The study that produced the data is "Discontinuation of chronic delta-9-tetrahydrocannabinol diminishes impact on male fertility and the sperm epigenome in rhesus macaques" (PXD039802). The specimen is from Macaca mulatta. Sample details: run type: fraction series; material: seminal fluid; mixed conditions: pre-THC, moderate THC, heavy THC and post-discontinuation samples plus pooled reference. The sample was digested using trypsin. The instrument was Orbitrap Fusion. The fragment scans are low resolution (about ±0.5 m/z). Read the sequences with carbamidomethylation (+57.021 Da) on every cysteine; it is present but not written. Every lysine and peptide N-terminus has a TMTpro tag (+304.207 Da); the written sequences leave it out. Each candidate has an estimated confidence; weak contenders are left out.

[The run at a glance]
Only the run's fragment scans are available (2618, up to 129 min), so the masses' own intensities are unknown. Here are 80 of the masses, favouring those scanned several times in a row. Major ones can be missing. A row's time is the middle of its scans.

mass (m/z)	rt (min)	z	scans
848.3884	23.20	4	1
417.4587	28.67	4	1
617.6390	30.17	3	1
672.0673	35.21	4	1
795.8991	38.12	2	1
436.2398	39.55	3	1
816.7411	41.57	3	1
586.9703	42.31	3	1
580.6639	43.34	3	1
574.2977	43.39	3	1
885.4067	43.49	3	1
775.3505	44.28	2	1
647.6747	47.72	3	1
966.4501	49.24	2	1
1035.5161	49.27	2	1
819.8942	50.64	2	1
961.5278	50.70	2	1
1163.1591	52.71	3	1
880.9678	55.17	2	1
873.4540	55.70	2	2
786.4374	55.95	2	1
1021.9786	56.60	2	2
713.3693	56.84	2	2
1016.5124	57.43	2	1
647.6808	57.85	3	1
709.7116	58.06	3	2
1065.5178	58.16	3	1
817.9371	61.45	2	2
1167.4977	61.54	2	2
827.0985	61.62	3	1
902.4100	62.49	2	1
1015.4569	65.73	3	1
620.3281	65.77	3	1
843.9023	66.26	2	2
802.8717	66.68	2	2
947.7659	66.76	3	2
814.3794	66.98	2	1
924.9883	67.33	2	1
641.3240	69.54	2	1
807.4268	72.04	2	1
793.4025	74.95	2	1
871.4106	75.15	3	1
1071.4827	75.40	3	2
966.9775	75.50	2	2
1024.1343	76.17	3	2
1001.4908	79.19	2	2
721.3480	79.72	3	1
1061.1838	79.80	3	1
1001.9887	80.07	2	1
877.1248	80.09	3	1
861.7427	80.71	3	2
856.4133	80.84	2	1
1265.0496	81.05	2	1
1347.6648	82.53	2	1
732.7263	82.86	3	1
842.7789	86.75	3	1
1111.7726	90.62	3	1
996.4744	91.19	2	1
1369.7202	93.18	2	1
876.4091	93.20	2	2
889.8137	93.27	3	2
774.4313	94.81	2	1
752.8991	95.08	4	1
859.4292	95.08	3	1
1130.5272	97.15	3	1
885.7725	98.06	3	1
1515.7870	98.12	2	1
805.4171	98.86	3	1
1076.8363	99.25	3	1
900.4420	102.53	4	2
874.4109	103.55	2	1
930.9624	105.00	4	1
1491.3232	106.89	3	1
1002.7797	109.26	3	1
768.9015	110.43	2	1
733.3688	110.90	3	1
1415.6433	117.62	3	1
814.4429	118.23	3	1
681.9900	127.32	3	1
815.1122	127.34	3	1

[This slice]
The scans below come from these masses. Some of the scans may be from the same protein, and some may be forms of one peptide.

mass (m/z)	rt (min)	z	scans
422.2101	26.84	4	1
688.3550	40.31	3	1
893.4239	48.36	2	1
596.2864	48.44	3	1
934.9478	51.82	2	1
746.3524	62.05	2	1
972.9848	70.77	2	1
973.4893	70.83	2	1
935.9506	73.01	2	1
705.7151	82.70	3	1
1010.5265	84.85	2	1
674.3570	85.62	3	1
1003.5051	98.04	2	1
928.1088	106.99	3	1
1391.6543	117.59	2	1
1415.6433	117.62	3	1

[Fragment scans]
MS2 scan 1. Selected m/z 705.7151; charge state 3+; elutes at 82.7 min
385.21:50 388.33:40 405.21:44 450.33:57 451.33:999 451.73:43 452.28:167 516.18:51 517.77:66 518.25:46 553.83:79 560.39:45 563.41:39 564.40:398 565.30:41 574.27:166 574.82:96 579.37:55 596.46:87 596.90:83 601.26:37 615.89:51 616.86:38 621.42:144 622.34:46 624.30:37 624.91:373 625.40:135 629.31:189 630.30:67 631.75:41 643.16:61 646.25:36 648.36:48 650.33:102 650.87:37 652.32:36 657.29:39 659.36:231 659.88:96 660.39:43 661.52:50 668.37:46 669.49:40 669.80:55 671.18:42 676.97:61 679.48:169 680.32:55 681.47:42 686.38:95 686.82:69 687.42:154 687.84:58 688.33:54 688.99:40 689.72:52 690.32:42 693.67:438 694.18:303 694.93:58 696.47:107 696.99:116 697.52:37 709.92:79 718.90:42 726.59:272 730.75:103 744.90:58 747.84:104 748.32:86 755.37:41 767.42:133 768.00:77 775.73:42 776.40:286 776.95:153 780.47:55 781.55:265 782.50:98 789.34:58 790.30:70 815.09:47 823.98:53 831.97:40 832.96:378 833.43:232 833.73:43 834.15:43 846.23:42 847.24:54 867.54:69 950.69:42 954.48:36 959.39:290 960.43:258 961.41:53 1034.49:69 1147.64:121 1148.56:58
Fragment annotation:
  451.33 y1
  564.40 y2
  679.48 y3
  780.47 y4
  867.54 y5
  1034.49 b6
  1147.64 b7
  574.27 b7++
  624.91 b8++
  832.96 b12++
  596.90 y8-H2O++
  659.36 b9-H2O++
  767.42 b11-H2O++
  776.40 b4 or b11++
  680.32 y3 iso1
  1148.56 b7 iso1
Ranking:
* NEDLEEITSTDLK (confidence 99%)

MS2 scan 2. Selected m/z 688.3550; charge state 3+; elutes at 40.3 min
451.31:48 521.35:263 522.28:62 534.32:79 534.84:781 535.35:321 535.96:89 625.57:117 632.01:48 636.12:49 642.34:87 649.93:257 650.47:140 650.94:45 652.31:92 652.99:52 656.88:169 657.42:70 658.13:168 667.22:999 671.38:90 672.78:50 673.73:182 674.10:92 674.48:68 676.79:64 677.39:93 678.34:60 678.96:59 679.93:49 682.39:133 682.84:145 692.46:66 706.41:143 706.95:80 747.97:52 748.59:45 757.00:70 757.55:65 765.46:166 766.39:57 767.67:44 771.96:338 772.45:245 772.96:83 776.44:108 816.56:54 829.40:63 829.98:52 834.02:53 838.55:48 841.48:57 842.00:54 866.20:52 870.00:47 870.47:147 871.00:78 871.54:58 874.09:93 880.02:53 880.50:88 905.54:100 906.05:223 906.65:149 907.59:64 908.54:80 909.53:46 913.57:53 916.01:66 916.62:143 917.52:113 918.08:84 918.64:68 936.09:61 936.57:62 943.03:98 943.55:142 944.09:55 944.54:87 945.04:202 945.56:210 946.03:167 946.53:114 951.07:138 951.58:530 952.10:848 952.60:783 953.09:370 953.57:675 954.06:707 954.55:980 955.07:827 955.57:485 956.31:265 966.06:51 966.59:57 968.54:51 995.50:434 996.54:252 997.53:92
Fragment annotation:
  652.31 y5
  765.46 y6
  995.50 y8
  771.96 y10++
  521.35 b2
  534.84 b4++
  649.93 b6++
  706.41 b7++
  880.50 b10++
  945.04 b11++
  522.28 b2 iso1
  766.39 y6 iso1
  996.54 y8 iso1
Ranking:
* TDKDTEITCSER (confidence 99%)

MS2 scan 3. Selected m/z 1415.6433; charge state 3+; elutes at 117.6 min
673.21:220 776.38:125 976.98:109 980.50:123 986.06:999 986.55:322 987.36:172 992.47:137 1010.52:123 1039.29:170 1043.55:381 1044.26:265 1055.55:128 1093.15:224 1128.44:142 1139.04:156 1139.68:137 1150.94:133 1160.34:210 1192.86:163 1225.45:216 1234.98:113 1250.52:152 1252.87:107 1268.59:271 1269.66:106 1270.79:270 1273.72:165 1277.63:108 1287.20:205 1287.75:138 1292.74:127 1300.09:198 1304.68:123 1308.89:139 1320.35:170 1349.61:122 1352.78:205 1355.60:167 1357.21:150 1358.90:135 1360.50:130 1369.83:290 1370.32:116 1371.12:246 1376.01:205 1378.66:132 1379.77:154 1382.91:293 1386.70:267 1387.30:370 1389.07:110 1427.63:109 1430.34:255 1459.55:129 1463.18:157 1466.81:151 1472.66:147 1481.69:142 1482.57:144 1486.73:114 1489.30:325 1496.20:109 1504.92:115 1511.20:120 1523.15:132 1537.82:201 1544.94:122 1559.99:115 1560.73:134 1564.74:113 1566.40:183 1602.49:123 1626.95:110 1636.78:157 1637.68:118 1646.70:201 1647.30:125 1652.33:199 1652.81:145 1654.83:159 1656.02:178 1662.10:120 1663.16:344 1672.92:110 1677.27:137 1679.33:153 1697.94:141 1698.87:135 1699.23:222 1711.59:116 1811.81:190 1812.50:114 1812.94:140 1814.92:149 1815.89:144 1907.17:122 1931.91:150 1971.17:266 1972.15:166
Fragment annotation:
  776.38 y7
  1352.78 y12
  1481.69 y13
  1971.17 y15
  986.06 y15++
  1043.55 y16++
  1093.15 y17++
  1287.20 y20++
  1387.30 y22++
  1489.30 y24++
  1010.52 b6
  1139.68 b7
  1268.59 b8
  1472.66 b10
  1672.92 b12
  1931.91 b14
  1382.91 b19++
  1654.83 b12-H2O
  1814.92 b13-H2O
  992.47 y9 or b6-H2O
  1269.66 b8 iso1
  1482.57 y13 iso1
  1656.02 b12-H2O iso1
  1815.89 b13-H2O iso1
  1972.15 y15 iso1
Ranking:
* EASECEEEGFSICVEVN(+0.98)GKEQTMSECEAGALR (confidence 40%)
* anything else (confidence 60%)

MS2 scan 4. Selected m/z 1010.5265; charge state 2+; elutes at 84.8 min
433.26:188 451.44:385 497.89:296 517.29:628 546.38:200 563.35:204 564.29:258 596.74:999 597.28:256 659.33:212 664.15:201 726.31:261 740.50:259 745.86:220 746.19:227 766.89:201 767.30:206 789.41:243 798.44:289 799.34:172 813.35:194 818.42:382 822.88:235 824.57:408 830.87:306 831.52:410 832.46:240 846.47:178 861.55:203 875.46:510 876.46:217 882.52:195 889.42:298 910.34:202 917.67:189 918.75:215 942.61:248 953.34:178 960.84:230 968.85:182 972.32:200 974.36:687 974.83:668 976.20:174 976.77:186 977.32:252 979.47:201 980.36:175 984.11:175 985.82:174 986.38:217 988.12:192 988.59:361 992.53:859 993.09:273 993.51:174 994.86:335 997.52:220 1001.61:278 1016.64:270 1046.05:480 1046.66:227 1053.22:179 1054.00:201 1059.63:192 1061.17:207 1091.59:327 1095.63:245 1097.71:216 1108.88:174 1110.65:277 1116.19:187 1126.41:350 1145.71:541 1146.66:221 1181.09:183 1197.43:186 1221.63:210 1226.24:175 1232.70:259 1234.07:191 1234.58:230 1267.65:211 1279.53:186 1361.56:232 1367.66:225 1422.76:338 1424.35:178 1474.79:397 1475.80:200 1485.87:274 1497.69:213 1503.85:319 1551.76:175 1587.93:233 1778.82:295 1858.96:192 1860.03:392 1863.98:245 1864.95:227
Fragment annotation:
  517.29 y5
  818.42 y8
  875.46 y9
  1232.70 y12
  1361.56 y13
  1474.79 y14
  1587.93 y15
  433.26 b1
  546.38 b2
  917.67 b5
  1016.64 b6
  1145.71 b7
  1503.85 b11
  1485.87 b11-H2O
  1001.61 prec-H2O++
  876.46 y9 iso1
  1146.66 b7 iso1
  1475.80 y14 iso1
Ranking:
* QLLEEVEGATEPTGSR (confidence 90%)

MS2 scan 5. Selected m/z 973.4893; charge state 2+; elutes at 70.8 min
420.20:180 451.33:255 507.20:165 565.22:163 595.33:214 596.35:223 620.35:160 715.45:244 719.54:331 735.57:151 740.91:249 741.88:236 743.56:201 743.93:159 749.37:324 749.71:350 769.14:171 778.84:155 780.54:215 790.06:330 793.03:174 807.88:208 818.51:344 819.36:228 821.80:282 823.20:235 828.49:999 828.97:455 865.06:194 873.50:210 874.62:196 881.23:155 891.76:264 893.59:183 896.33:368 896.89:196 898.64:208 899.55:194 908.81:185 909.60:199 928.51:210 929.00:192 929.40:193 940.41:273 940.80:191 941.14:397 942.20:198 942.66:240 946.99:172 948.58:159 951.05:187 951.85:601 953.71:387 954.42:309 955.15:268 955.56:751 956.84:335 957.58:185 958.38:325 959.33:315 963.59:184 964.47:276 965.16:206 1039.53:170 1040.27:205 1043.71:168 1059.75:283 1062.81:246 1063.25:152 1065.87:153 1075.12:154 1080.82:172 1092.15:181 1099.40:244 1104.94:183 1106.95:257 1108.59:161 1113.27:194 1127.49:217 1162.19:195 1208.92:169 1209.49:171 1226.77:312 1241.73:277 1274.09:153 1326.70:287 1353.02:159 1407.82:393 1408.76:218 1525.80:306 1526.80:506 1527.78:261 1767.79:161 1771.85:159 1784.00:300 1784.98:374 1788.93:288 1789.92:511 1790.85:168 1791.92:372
Fragment annotation:
  595.33 y5
  1127.49 y9
  1226.77 y10
  1525.80 y13
  420.20 b1
  620.35 b3
  719.54 b4
  818.51 b5
  1407.82 b10
  819.36 b5 iso1
  1408.76 b10 iso1
Ranking:
* DSIVVNCEEGYSLR via the M+1 peak (confidence 50%)
* anything else (confidence 50%)

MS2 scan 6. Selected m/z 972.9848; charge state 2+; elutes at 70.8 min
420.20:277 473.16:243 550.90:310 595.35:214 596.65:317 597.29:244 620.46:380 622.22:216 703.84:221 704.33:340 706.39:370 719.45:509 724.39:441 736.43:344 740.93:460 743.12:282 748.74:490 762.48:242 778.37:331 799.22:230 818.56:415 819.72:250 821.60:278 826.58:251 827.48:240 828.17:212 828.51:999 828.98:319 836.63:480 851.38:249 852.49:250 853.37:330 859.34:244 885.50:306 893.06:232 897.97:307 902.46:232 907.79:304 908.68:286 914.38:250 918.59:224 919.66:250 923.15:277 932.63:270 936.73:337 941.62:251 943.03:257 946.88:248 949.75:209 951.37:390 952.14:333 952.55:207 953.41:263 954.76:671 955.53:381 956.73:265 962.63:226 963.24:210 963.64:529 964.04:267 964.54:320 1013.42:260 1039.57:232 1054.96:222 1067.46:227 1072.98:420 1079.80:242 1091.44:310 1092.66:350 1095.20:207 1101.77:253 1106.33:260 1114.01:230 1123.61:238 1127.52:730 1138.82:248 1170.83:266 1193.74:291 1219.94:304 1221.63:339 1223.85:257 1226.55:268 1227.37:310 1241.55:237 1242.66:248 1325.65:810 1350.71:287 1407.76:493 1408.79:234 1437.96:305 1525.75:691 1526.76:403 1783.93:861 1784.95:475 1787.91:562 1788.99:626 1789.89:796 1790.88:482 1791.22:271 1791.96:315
Fragment annotation:
  595.35 y5
  724.39 y6
  853.37 y7
  1013.42 y8
  1127.52 y9
  1226.55 y10
  1325.65 y11
  1525.75 y13
  420.20 b1
  620.46 b3
  719.45 b4
  818.56 b5
  932.63 b6
  1092.66 b7
  1221.63 b8
  1350.71 b9
  1407.76 b10
  964.04 prec-H2O++
  819.72 b5 iso1
  1408.79 b10 iso1
  1526.76 y13 iso1
Ranking:
* DSIVVNCEEGYSLR (confidence 99%)

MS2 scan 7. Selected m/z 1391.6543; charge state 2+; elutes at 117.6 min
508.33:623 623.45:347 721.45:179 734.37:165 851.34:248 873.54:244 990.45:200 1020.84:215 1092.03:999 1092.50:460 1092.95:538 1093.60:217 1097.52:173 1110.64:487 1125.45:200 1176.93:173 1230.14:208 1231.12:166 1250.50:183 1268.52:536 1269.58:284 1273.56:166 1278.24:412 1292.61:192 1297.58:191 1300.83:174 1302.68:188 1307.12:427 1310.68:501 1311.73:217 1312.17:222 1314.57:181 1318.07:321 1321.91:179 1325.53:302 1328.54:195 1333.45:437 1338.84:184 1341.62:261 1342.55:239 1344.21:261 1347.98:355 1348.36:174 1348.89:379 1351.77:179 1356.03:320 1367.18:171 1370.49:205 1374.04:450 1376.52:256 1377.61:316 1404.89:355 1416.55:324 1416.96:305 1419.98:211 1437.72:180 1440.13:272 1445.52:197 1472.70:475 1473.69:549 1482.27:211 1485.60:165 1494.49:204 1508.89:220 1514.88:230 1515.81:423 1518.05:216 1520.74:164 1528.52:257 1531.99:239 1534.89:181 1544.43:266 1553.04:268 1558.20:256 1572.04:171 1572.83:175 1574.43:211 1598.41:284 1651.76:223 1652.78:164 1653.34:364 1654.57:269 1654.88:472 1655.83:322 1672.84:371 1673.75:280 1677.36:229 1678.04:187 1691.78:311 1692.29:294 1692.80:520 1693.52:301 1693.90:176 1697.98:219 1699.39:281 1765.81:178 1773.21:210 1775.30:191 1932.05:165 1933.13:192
Fragment annotation:
  508.33 y2
  623.45 y3
  851.34 y5
  1110.64 y7
  1310.68 y9
  1514.88 y11
  721.45 b4
  1268.52 b8
  1325.53 b9
  1472.70 b10
  1672.84 b12
  1932.05 b14
  1250.50 b8-H2O
  1654.88 b12-H2O
  1269.58 b8 iso1
  1311.73 y9 iso1
  1655.83 b12-H2O iso1
  1673.75 b12 iso1
  1933.13 b14 iso1
Ranking:
* EASECEEEGFSICVEVN(+0.98)GK (confidence 98%)

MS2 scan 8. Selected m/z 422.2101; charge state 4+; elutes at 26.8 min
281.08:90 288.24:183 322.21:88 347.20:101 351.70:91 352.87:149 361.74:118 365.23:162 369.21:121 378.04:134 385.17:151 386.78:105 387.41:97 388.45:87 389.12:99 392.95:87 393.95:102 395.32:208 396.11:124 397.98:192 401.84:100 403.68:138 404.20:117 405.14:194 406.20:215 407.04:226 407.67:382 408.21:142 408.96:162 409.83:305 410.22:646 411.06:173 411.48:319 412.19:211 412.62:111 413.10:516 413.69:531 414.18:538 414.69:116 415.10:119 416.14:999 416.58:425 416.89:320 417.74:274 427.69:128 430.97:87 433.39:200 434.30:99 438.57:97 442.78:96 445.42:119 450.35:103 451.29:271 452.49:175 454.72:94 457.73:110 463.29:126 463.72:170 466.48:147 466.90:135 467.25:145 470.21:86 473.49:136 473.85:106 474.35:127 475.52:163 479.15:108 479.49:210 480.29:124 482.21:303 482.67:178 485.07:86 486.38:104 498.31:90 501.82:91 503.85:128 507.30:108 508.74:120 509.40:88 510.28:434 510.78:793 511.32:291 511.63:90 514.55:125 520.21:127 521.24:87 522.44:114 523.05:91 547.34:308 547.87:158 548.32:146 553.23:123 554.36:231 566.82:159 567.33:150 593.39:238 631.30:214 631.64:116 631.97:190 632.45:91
Fragment annotation:
  288.24 y2
  554.36 y4
  414.18 y6++
  547.34 y8++
  593.39 b2
  510.28 b5++
Ranking:
* QCHECIEHIR (confidence 95%)

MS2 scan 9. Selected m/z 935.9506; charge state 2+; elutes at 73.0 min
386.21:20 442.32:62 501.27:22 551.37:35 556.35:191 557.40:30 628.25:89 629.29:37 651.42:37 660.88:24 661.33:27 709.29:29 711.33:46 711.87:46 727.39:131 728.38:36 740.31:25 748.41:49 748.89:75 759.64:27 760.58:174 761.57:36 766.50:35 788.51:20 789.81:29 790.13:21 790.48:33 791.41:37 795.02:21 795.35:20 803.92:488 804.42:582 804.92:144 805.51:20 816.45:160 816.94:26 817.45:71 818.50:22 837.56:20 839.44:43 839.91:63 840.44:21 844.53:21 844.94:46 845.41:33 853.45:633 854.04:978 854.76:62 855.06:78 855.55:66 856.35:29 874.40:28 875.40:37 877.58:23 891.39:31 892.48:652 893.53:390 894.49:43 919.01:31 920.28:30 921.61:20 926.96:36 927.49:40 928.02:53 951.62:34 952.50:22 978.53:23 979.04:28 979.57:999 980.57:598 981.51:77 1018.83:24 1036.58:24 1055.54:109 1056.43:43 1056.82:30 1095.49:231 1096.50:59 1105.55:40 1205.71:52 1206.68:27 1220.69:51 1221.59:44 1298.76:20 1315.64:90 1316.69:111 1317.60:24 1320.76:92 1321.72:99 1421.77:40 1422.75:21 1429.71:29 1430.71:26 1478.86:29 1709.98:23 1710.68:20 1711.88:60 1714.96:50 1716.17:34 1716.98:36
Fragment annotation: no assignments
Ranking: no peptide assigned

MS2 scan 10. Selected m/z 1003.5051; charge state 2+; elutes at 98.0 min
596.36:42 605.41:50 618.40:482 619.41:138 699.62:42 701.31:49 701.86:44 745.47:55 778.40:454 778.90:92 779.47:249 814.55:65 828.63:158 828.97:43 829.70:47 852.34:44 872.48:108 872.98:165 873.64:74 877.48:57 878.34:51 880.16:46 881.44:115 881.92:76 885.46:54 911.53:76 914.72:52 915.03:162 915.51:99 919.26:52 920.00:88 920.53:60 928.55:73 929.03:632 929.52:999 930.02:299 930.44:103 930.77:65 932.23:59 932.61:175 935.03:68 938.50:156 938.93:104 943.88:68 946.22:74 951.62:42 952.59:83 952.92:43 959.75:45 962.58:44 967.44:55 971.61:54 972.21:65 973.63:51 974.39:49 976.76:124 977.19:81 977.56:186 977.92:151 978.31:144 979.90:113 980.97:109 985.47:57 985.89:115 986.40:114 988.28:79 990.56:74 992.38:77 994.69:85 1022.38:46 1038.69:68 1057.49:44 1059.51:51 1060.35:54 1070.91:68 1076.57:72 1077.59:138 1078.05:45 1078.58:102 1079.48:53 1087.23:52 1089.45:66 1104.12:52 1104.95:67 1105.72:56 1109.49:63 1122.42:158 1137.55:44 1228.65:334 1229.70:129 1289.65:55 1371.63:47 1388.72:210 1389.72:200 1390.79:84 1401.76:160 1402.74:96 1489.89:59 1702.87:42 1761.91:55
Fragment annotation:
  605.41 y6
  929.52 y9
  1228.65 y12
  1388.72 y13
  618.40 b3
  778.40 b4
  990.56 b6
  1077.59 b7
  1401.76 b10
  1761.91 b14
  814.55 y8-H2O
  911.53 y9-H2O
  1371.63 y13-NH3
  1059.51 b7-H2O
  962.58 a6
  994.69 prec-H2O++
  619.41 b3 iso1
  1229.70 y12 iso1
  1389.72 y13 iso1
  1402.74 b10 iso1
Ranking:
* EAICPDSPNLSDGTIL (confidence 80%)
* anything else (confidence 20%)

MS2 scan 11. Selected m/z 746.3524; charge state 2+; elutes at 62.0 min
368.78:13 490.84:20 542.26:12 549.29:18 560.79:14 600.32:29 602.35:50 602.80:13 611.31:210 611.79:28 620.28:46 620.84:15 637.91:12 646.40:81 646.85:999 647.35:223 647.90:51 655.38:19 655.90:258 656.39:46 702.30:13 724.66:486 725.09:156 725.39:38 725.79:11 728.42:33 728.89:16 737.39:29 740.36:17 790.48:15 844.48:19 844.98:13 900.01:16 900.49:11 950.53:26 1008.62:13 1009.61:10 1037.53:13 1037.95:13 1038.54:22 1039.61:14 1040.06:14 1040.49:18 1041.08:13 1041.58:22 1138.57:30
Fragment annotation:
  950.53 b5
  1138.57 b7
  1041.58 y9-NH3
  737.39 prec-H2O++
Ranking:
* ENELCSTTAY (confidence 80%)
* anything else (confidence 20%)

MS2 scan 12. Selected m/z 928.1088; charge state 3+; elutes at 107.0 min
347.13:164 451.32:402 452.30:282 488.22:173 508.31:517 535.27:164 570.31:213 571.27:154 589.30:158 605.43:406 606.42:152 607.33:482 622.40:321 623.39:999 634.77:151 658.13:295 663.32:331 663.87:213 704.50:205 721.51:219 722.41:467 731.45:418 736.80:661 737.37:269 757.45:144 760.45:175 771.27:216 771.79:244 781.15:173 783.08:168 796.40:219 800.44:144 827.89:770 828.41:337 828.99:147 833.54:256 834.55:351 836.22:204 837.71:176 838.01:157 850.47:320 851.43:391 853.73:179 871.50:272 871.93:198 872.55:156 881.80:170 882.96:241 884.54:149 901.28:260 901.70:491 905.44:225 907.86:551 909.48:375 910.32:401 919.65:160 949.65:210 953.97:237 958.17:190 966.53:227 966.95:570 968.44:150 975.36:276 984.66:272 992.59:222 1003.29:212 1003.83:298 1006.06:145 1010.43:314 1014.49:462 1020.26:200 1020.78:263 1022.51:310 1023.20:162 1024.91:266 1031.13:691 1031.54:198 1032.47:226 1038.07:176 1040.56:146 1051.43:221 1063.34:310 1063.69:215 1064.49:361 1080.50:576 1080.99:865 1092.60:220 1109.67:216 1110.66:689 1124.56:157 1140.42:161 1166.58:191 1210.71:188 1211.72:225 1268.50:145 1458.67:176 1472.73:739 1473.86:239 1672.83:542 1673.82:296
Same neutral mass as scan 7, in a different charge state, but 11 min earlier. The peaks in common include that scan's b8, b10, b12, y2, y3, y5 and y7.
Fragment annotation:
  451.32 y1
  508.31 y2
  623.39 y3
  722.41 y4
  851.43 y5
  1110.66 y7
  1010.43 b6
  1268.50 b8
  663.32 b9++
  1472.73 b10
  736.80 b10++
  1672.83 b12
  966.53 b14++
  1031.13 b15++
  1080.50 b16++
  605.43 y3-H2O
  1092.60 y7-H2O
  827.89 b12-H2O++
  907.86 b13-H2O++
  606.42 y3-H2O iso1
  1473.86 b10 iso1
  1673.82 b12 iso1
Ranking:
* EASECEEEGFSICVEVN(+0.98)GK (confidence 98%)

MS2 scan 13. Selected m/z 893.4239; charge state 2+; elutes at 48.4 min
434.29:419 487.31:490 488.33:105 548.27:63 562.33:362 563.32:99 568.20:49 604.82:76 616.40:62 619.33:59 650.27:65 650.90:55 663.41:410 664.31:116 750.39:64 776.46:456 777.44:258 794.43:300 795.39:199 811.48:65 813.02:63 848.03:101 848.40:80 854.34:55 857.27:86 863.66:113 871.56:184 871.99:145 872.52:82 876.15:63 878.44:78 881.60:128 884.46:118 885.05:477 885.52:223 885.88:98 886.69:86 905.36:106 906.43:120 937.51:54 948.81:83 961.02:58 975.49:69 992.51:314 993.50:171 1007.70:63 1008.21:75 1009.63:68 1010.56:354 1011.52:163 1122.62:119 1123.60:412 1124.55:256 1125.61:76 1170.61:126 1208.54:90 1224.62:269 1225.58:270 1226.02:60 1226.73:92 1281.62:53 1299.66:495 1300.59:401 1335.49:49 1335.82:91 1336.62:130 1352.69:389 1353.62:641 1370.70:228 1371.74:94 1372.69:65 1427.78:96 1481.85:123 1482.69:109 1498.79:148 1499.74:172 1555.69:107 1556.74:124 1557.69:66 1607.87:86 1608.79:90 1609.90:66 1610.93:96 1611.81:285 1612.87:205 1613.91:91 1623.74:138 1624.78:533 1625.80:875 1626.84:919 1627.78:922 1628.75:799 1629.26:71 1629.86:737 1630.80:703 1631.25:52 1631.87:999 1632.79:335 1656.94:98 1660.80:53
Fragment annotation:
  487.31 y5
  616.40 y6
  776.46 y7
  905.36 y8
  992.51 y9
  1123.60 y10
  1224.62 y11
  1352.69 y12
  434.29 b1
  663.41 b3
  794.43 b4
  881.60 b5
  1010.56 b6
  1170.61 b7
  1299.66 b8
  1370.70 b9
  1427.78 b10
  1498.79 b11
  1611.81 b12
  975.49 y9-NH3
  1281.62 b8-H2O
  1353.62 b9-NH3
  562.33 b2 or y10++
  884.46 prec-H2O++
  488.33 y5 iso1
  664.31 b3 iso1
  795.39 b4 iso1
  1011.52 b6 iso1
  1124.55 y10 iso1
  1300.59 b8 iso1
  1371.74 b9 iso1
  1499.74 b11 iso1
  1612.87 b12 iso1
Ranking:
* EQTMSECEAGALR (confidence 99%)

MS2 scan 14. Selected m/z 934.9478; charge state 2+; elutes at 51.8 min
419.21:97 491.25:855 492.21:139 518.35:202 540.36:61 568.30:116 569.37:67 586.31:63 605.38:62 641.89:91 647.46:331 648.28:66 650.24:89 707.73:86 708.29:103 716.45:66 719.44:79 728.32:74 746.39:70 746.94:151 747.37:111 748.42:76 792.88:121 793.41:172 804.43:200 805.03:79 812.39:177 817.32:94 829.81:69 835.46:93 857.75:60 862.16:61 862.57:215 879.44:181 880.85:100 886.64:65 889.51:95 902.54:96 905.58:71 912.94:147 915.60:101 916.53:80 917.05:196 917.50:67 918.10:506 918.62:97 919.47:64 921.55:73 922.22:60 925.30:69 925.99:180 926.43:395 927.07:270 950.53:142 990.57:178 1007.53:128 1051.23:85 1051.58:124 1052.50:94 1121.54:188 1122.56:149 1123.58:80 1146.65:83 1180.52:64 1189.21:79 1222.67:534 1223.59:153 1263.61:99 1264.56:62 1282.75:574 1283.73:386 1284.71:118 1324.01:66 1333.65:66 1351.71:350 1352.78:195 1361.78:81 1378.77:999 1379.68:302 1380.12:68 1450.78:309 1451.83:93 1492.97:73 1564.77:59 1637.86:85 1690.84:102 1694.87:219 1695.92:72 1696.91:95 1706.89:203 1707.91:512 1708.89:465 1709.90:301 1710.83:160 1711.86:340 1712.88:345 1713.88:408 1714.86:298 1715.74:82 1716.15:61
Fragment annotation:
  491.25 y4
  719.44 y6
  879.44 y7
  1007.53 y8
  1121.54 y9
  1222.67 y10
  1351.71 y11
  1450.78 y12
  419.21 b1
  518.35 b2
  647.46 b3
  862.57 b5
  990.57 b6
  1263.61 b8
  1378.77 b9
  1492.97 b10
  1694.87 b12
  1333.65 y11-H2O
  1361.78 b9-NH3
  926.43 prec-H2O++
  492.21 y4 iso1
  648.28 b3 iso1
  1122.56 y9 iso1
  1223.59 y10 iso1
  1264.56 b8 iso1
  1352.78 y11 iso1
  1379.68 b9 iso1
  1451.83 y12 iso1
  1695.92 b12 iso1
Ranking:
* NVETNQCLDNMAR (confidence 99%)

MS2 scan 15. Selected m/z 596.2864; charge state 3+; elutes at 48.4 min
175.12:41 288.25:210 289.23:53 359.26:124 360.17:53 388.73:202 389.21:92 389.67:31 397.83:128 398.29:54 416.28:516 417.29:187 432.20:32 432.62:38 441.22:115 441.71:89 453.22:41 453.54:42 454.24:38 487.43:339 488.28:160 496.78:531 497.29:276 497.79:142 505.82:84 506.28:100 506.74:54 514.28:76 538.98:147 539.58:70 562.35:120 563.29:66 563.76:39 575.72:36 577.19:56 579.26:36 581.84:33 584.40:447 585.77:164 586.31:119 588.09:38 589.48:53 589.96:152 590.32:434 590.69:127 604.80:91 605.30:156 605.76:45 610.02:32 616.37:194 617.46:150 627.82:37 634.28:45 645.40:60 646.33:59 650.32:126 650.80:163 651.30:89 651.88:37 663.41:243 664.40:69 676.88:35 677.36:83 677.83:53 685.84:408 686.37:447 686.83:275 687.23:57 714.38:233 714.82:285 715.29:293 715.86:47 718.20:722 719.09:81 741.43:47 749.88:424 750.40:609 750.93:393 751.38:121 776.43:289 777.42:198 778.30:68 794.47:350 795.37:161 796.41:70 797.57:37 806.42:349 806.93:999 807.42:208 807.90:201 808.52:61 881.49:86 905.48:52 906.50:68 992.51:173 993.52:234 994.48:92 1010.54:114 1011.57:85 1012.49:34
Fragment annotation:
  175.12 y1
  288.25 y2
  359.26 y3
  416.28 y4
  487.43 y5
  616.37 y6
  776.43 y7
  388.73 y7++
  905.48 y8
  453.22 y8++
  992.51 y9
  496.78 y9++
  663.41 b3
  794.47 b4
  881.49 b5
  1010.54 b6
  505.82 b6++
  585.77 b7++
  650.32 b8++
  685.84 b9++
  714.38 b10++
  749.88 b11++
  806.42 b12++
  645.40 b3-H2O
  562.35 b2 or y10++
  590.32 prec-H2O+++
  417.29 y4 iso1
  664.40 b3 iso1
  795.37 b4 iso1
  1011.57 b6 iso1
Ranking:
* EQTMSECEAGALR via the M+1 peak (confidence 99%)

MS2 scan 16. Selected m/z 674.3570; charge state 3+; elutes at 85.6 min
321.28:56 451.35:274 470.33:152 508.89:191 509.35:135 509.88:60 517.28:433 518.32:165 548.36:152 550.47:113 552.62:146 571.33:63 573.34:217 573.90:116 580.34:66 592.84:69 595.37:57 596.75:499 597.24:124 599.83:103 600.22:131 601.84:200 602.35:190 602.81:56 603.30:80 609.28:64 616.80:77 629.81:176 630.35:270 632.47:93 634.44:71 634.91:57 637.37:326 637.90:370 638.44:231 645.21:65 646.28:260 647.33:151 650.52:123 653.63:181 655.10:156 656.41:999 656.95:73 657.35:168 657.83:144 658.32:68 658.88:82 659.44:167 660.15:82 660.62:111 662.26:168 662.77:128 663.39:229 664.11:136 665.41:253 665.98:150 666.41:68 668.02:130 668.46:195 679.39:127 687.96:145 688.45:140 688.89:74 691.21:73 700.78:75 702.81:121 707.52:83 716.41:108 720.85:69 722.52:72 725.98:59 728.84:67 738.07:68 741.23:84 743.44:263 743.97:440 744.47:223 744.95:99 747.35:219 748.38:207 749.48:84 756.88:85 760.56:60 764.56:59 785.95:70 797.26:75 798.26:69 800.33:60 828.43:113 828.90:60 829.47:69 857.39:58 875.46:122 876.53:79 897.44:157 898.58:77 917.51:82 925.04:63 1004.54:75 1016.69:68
Fragment annotation:
  517.28 y5
  646.28 y6
  747.35 y7
  875.46 y9
  1004.54 y10
  616.80 y12++
  738.07 y14++
  659.44 b3
  917.51 b5
  1016.69 b6
  601.84 b8++
  637.37 b9++
  687.96 b10++
  876.53 y9 iso1
Ranking:
* QLLEEVEGATEPTGSR via the M+1 peak (confidence 90%)

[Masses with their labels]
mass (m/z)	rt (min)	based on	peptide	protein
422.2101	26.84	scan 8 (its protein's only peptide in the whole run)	QCHECIEHIR	CPVL (rests on one peptide)
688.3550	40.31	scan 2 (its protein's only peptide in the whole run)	TDKDTEITCSER	TACSTD1 (rests on one peptide)
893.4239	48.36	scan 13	EQTMSECEAGALR	Complement component C7 (A0A1D5Q0A8)
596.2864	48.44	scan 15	EQTMSECEAGALR via the M+1 peak	Complement component C7 (A0A1D5Q0A8)
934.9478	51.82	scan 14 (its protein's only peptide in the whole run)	NVETNQCLDNMAR	GALNT1 (rests on one peptide)
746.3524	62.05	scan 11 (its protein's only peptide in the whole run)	ENELCSTTAY (uncertain)	PATE4, if the peptide is right (rests on one peptide)
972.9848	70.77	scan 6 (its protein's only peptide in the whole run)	DSIVVNCEEGYSLR	C4BPA (rests on one peptide)
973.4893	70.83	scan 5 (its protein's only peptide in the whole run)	DSIVVNCEEGYSLR via the M+1 peak (uncertain)	C4BPA, if the peptide is right (rests on one peptide)
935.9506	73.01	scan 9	unlabelled	-
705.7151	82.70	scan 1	NEDLEEITSTDLK	IGBP1 family member C (H9H5J9)
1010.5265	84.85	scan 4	QLLEEVEGATEPTGSR	IGBP1 family member C (H9H5J9)
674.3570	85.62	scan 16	QLLEEVEGATEPTGSR via the M+1 peak	IGBP1 family member C (H9H5J9)
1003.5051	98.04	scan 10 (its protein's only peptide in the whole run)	EAICPDSPNLSDGTIL (uncertain)	SLITRK2, if the peptide is right (rests on one peptide)
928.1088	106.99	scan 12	EASECEEEGFSICVEVN(+0.98)GK	Complement component C7 (A0A1D5Q0A8)
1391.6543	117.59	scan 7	EASECEEEGFSICVEVN(+0.98)GK	Complement component C7 (A0A1D5Q0A8)
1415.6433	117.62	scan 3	EASECEEEGFSICVEVN(+0.98)GKEQTMSECEAGALR (only a guess)	Complement component C7 (A0A1D5Q0A8), if the peptide is right

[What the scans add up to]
- Scans 1, 4 and 16: 2 peptides of IGBP1 family member C (H9H5J9). These scans cover residues 23-38 and 67-79 of its 340 residues.
- Scans 7, 12, 13 and 15: 2 peptides of Complement component C7 (C7, A0A1D5Q0A8). These scans cover residues 805-836 of its 855 residues. Scan 3 may belong here too.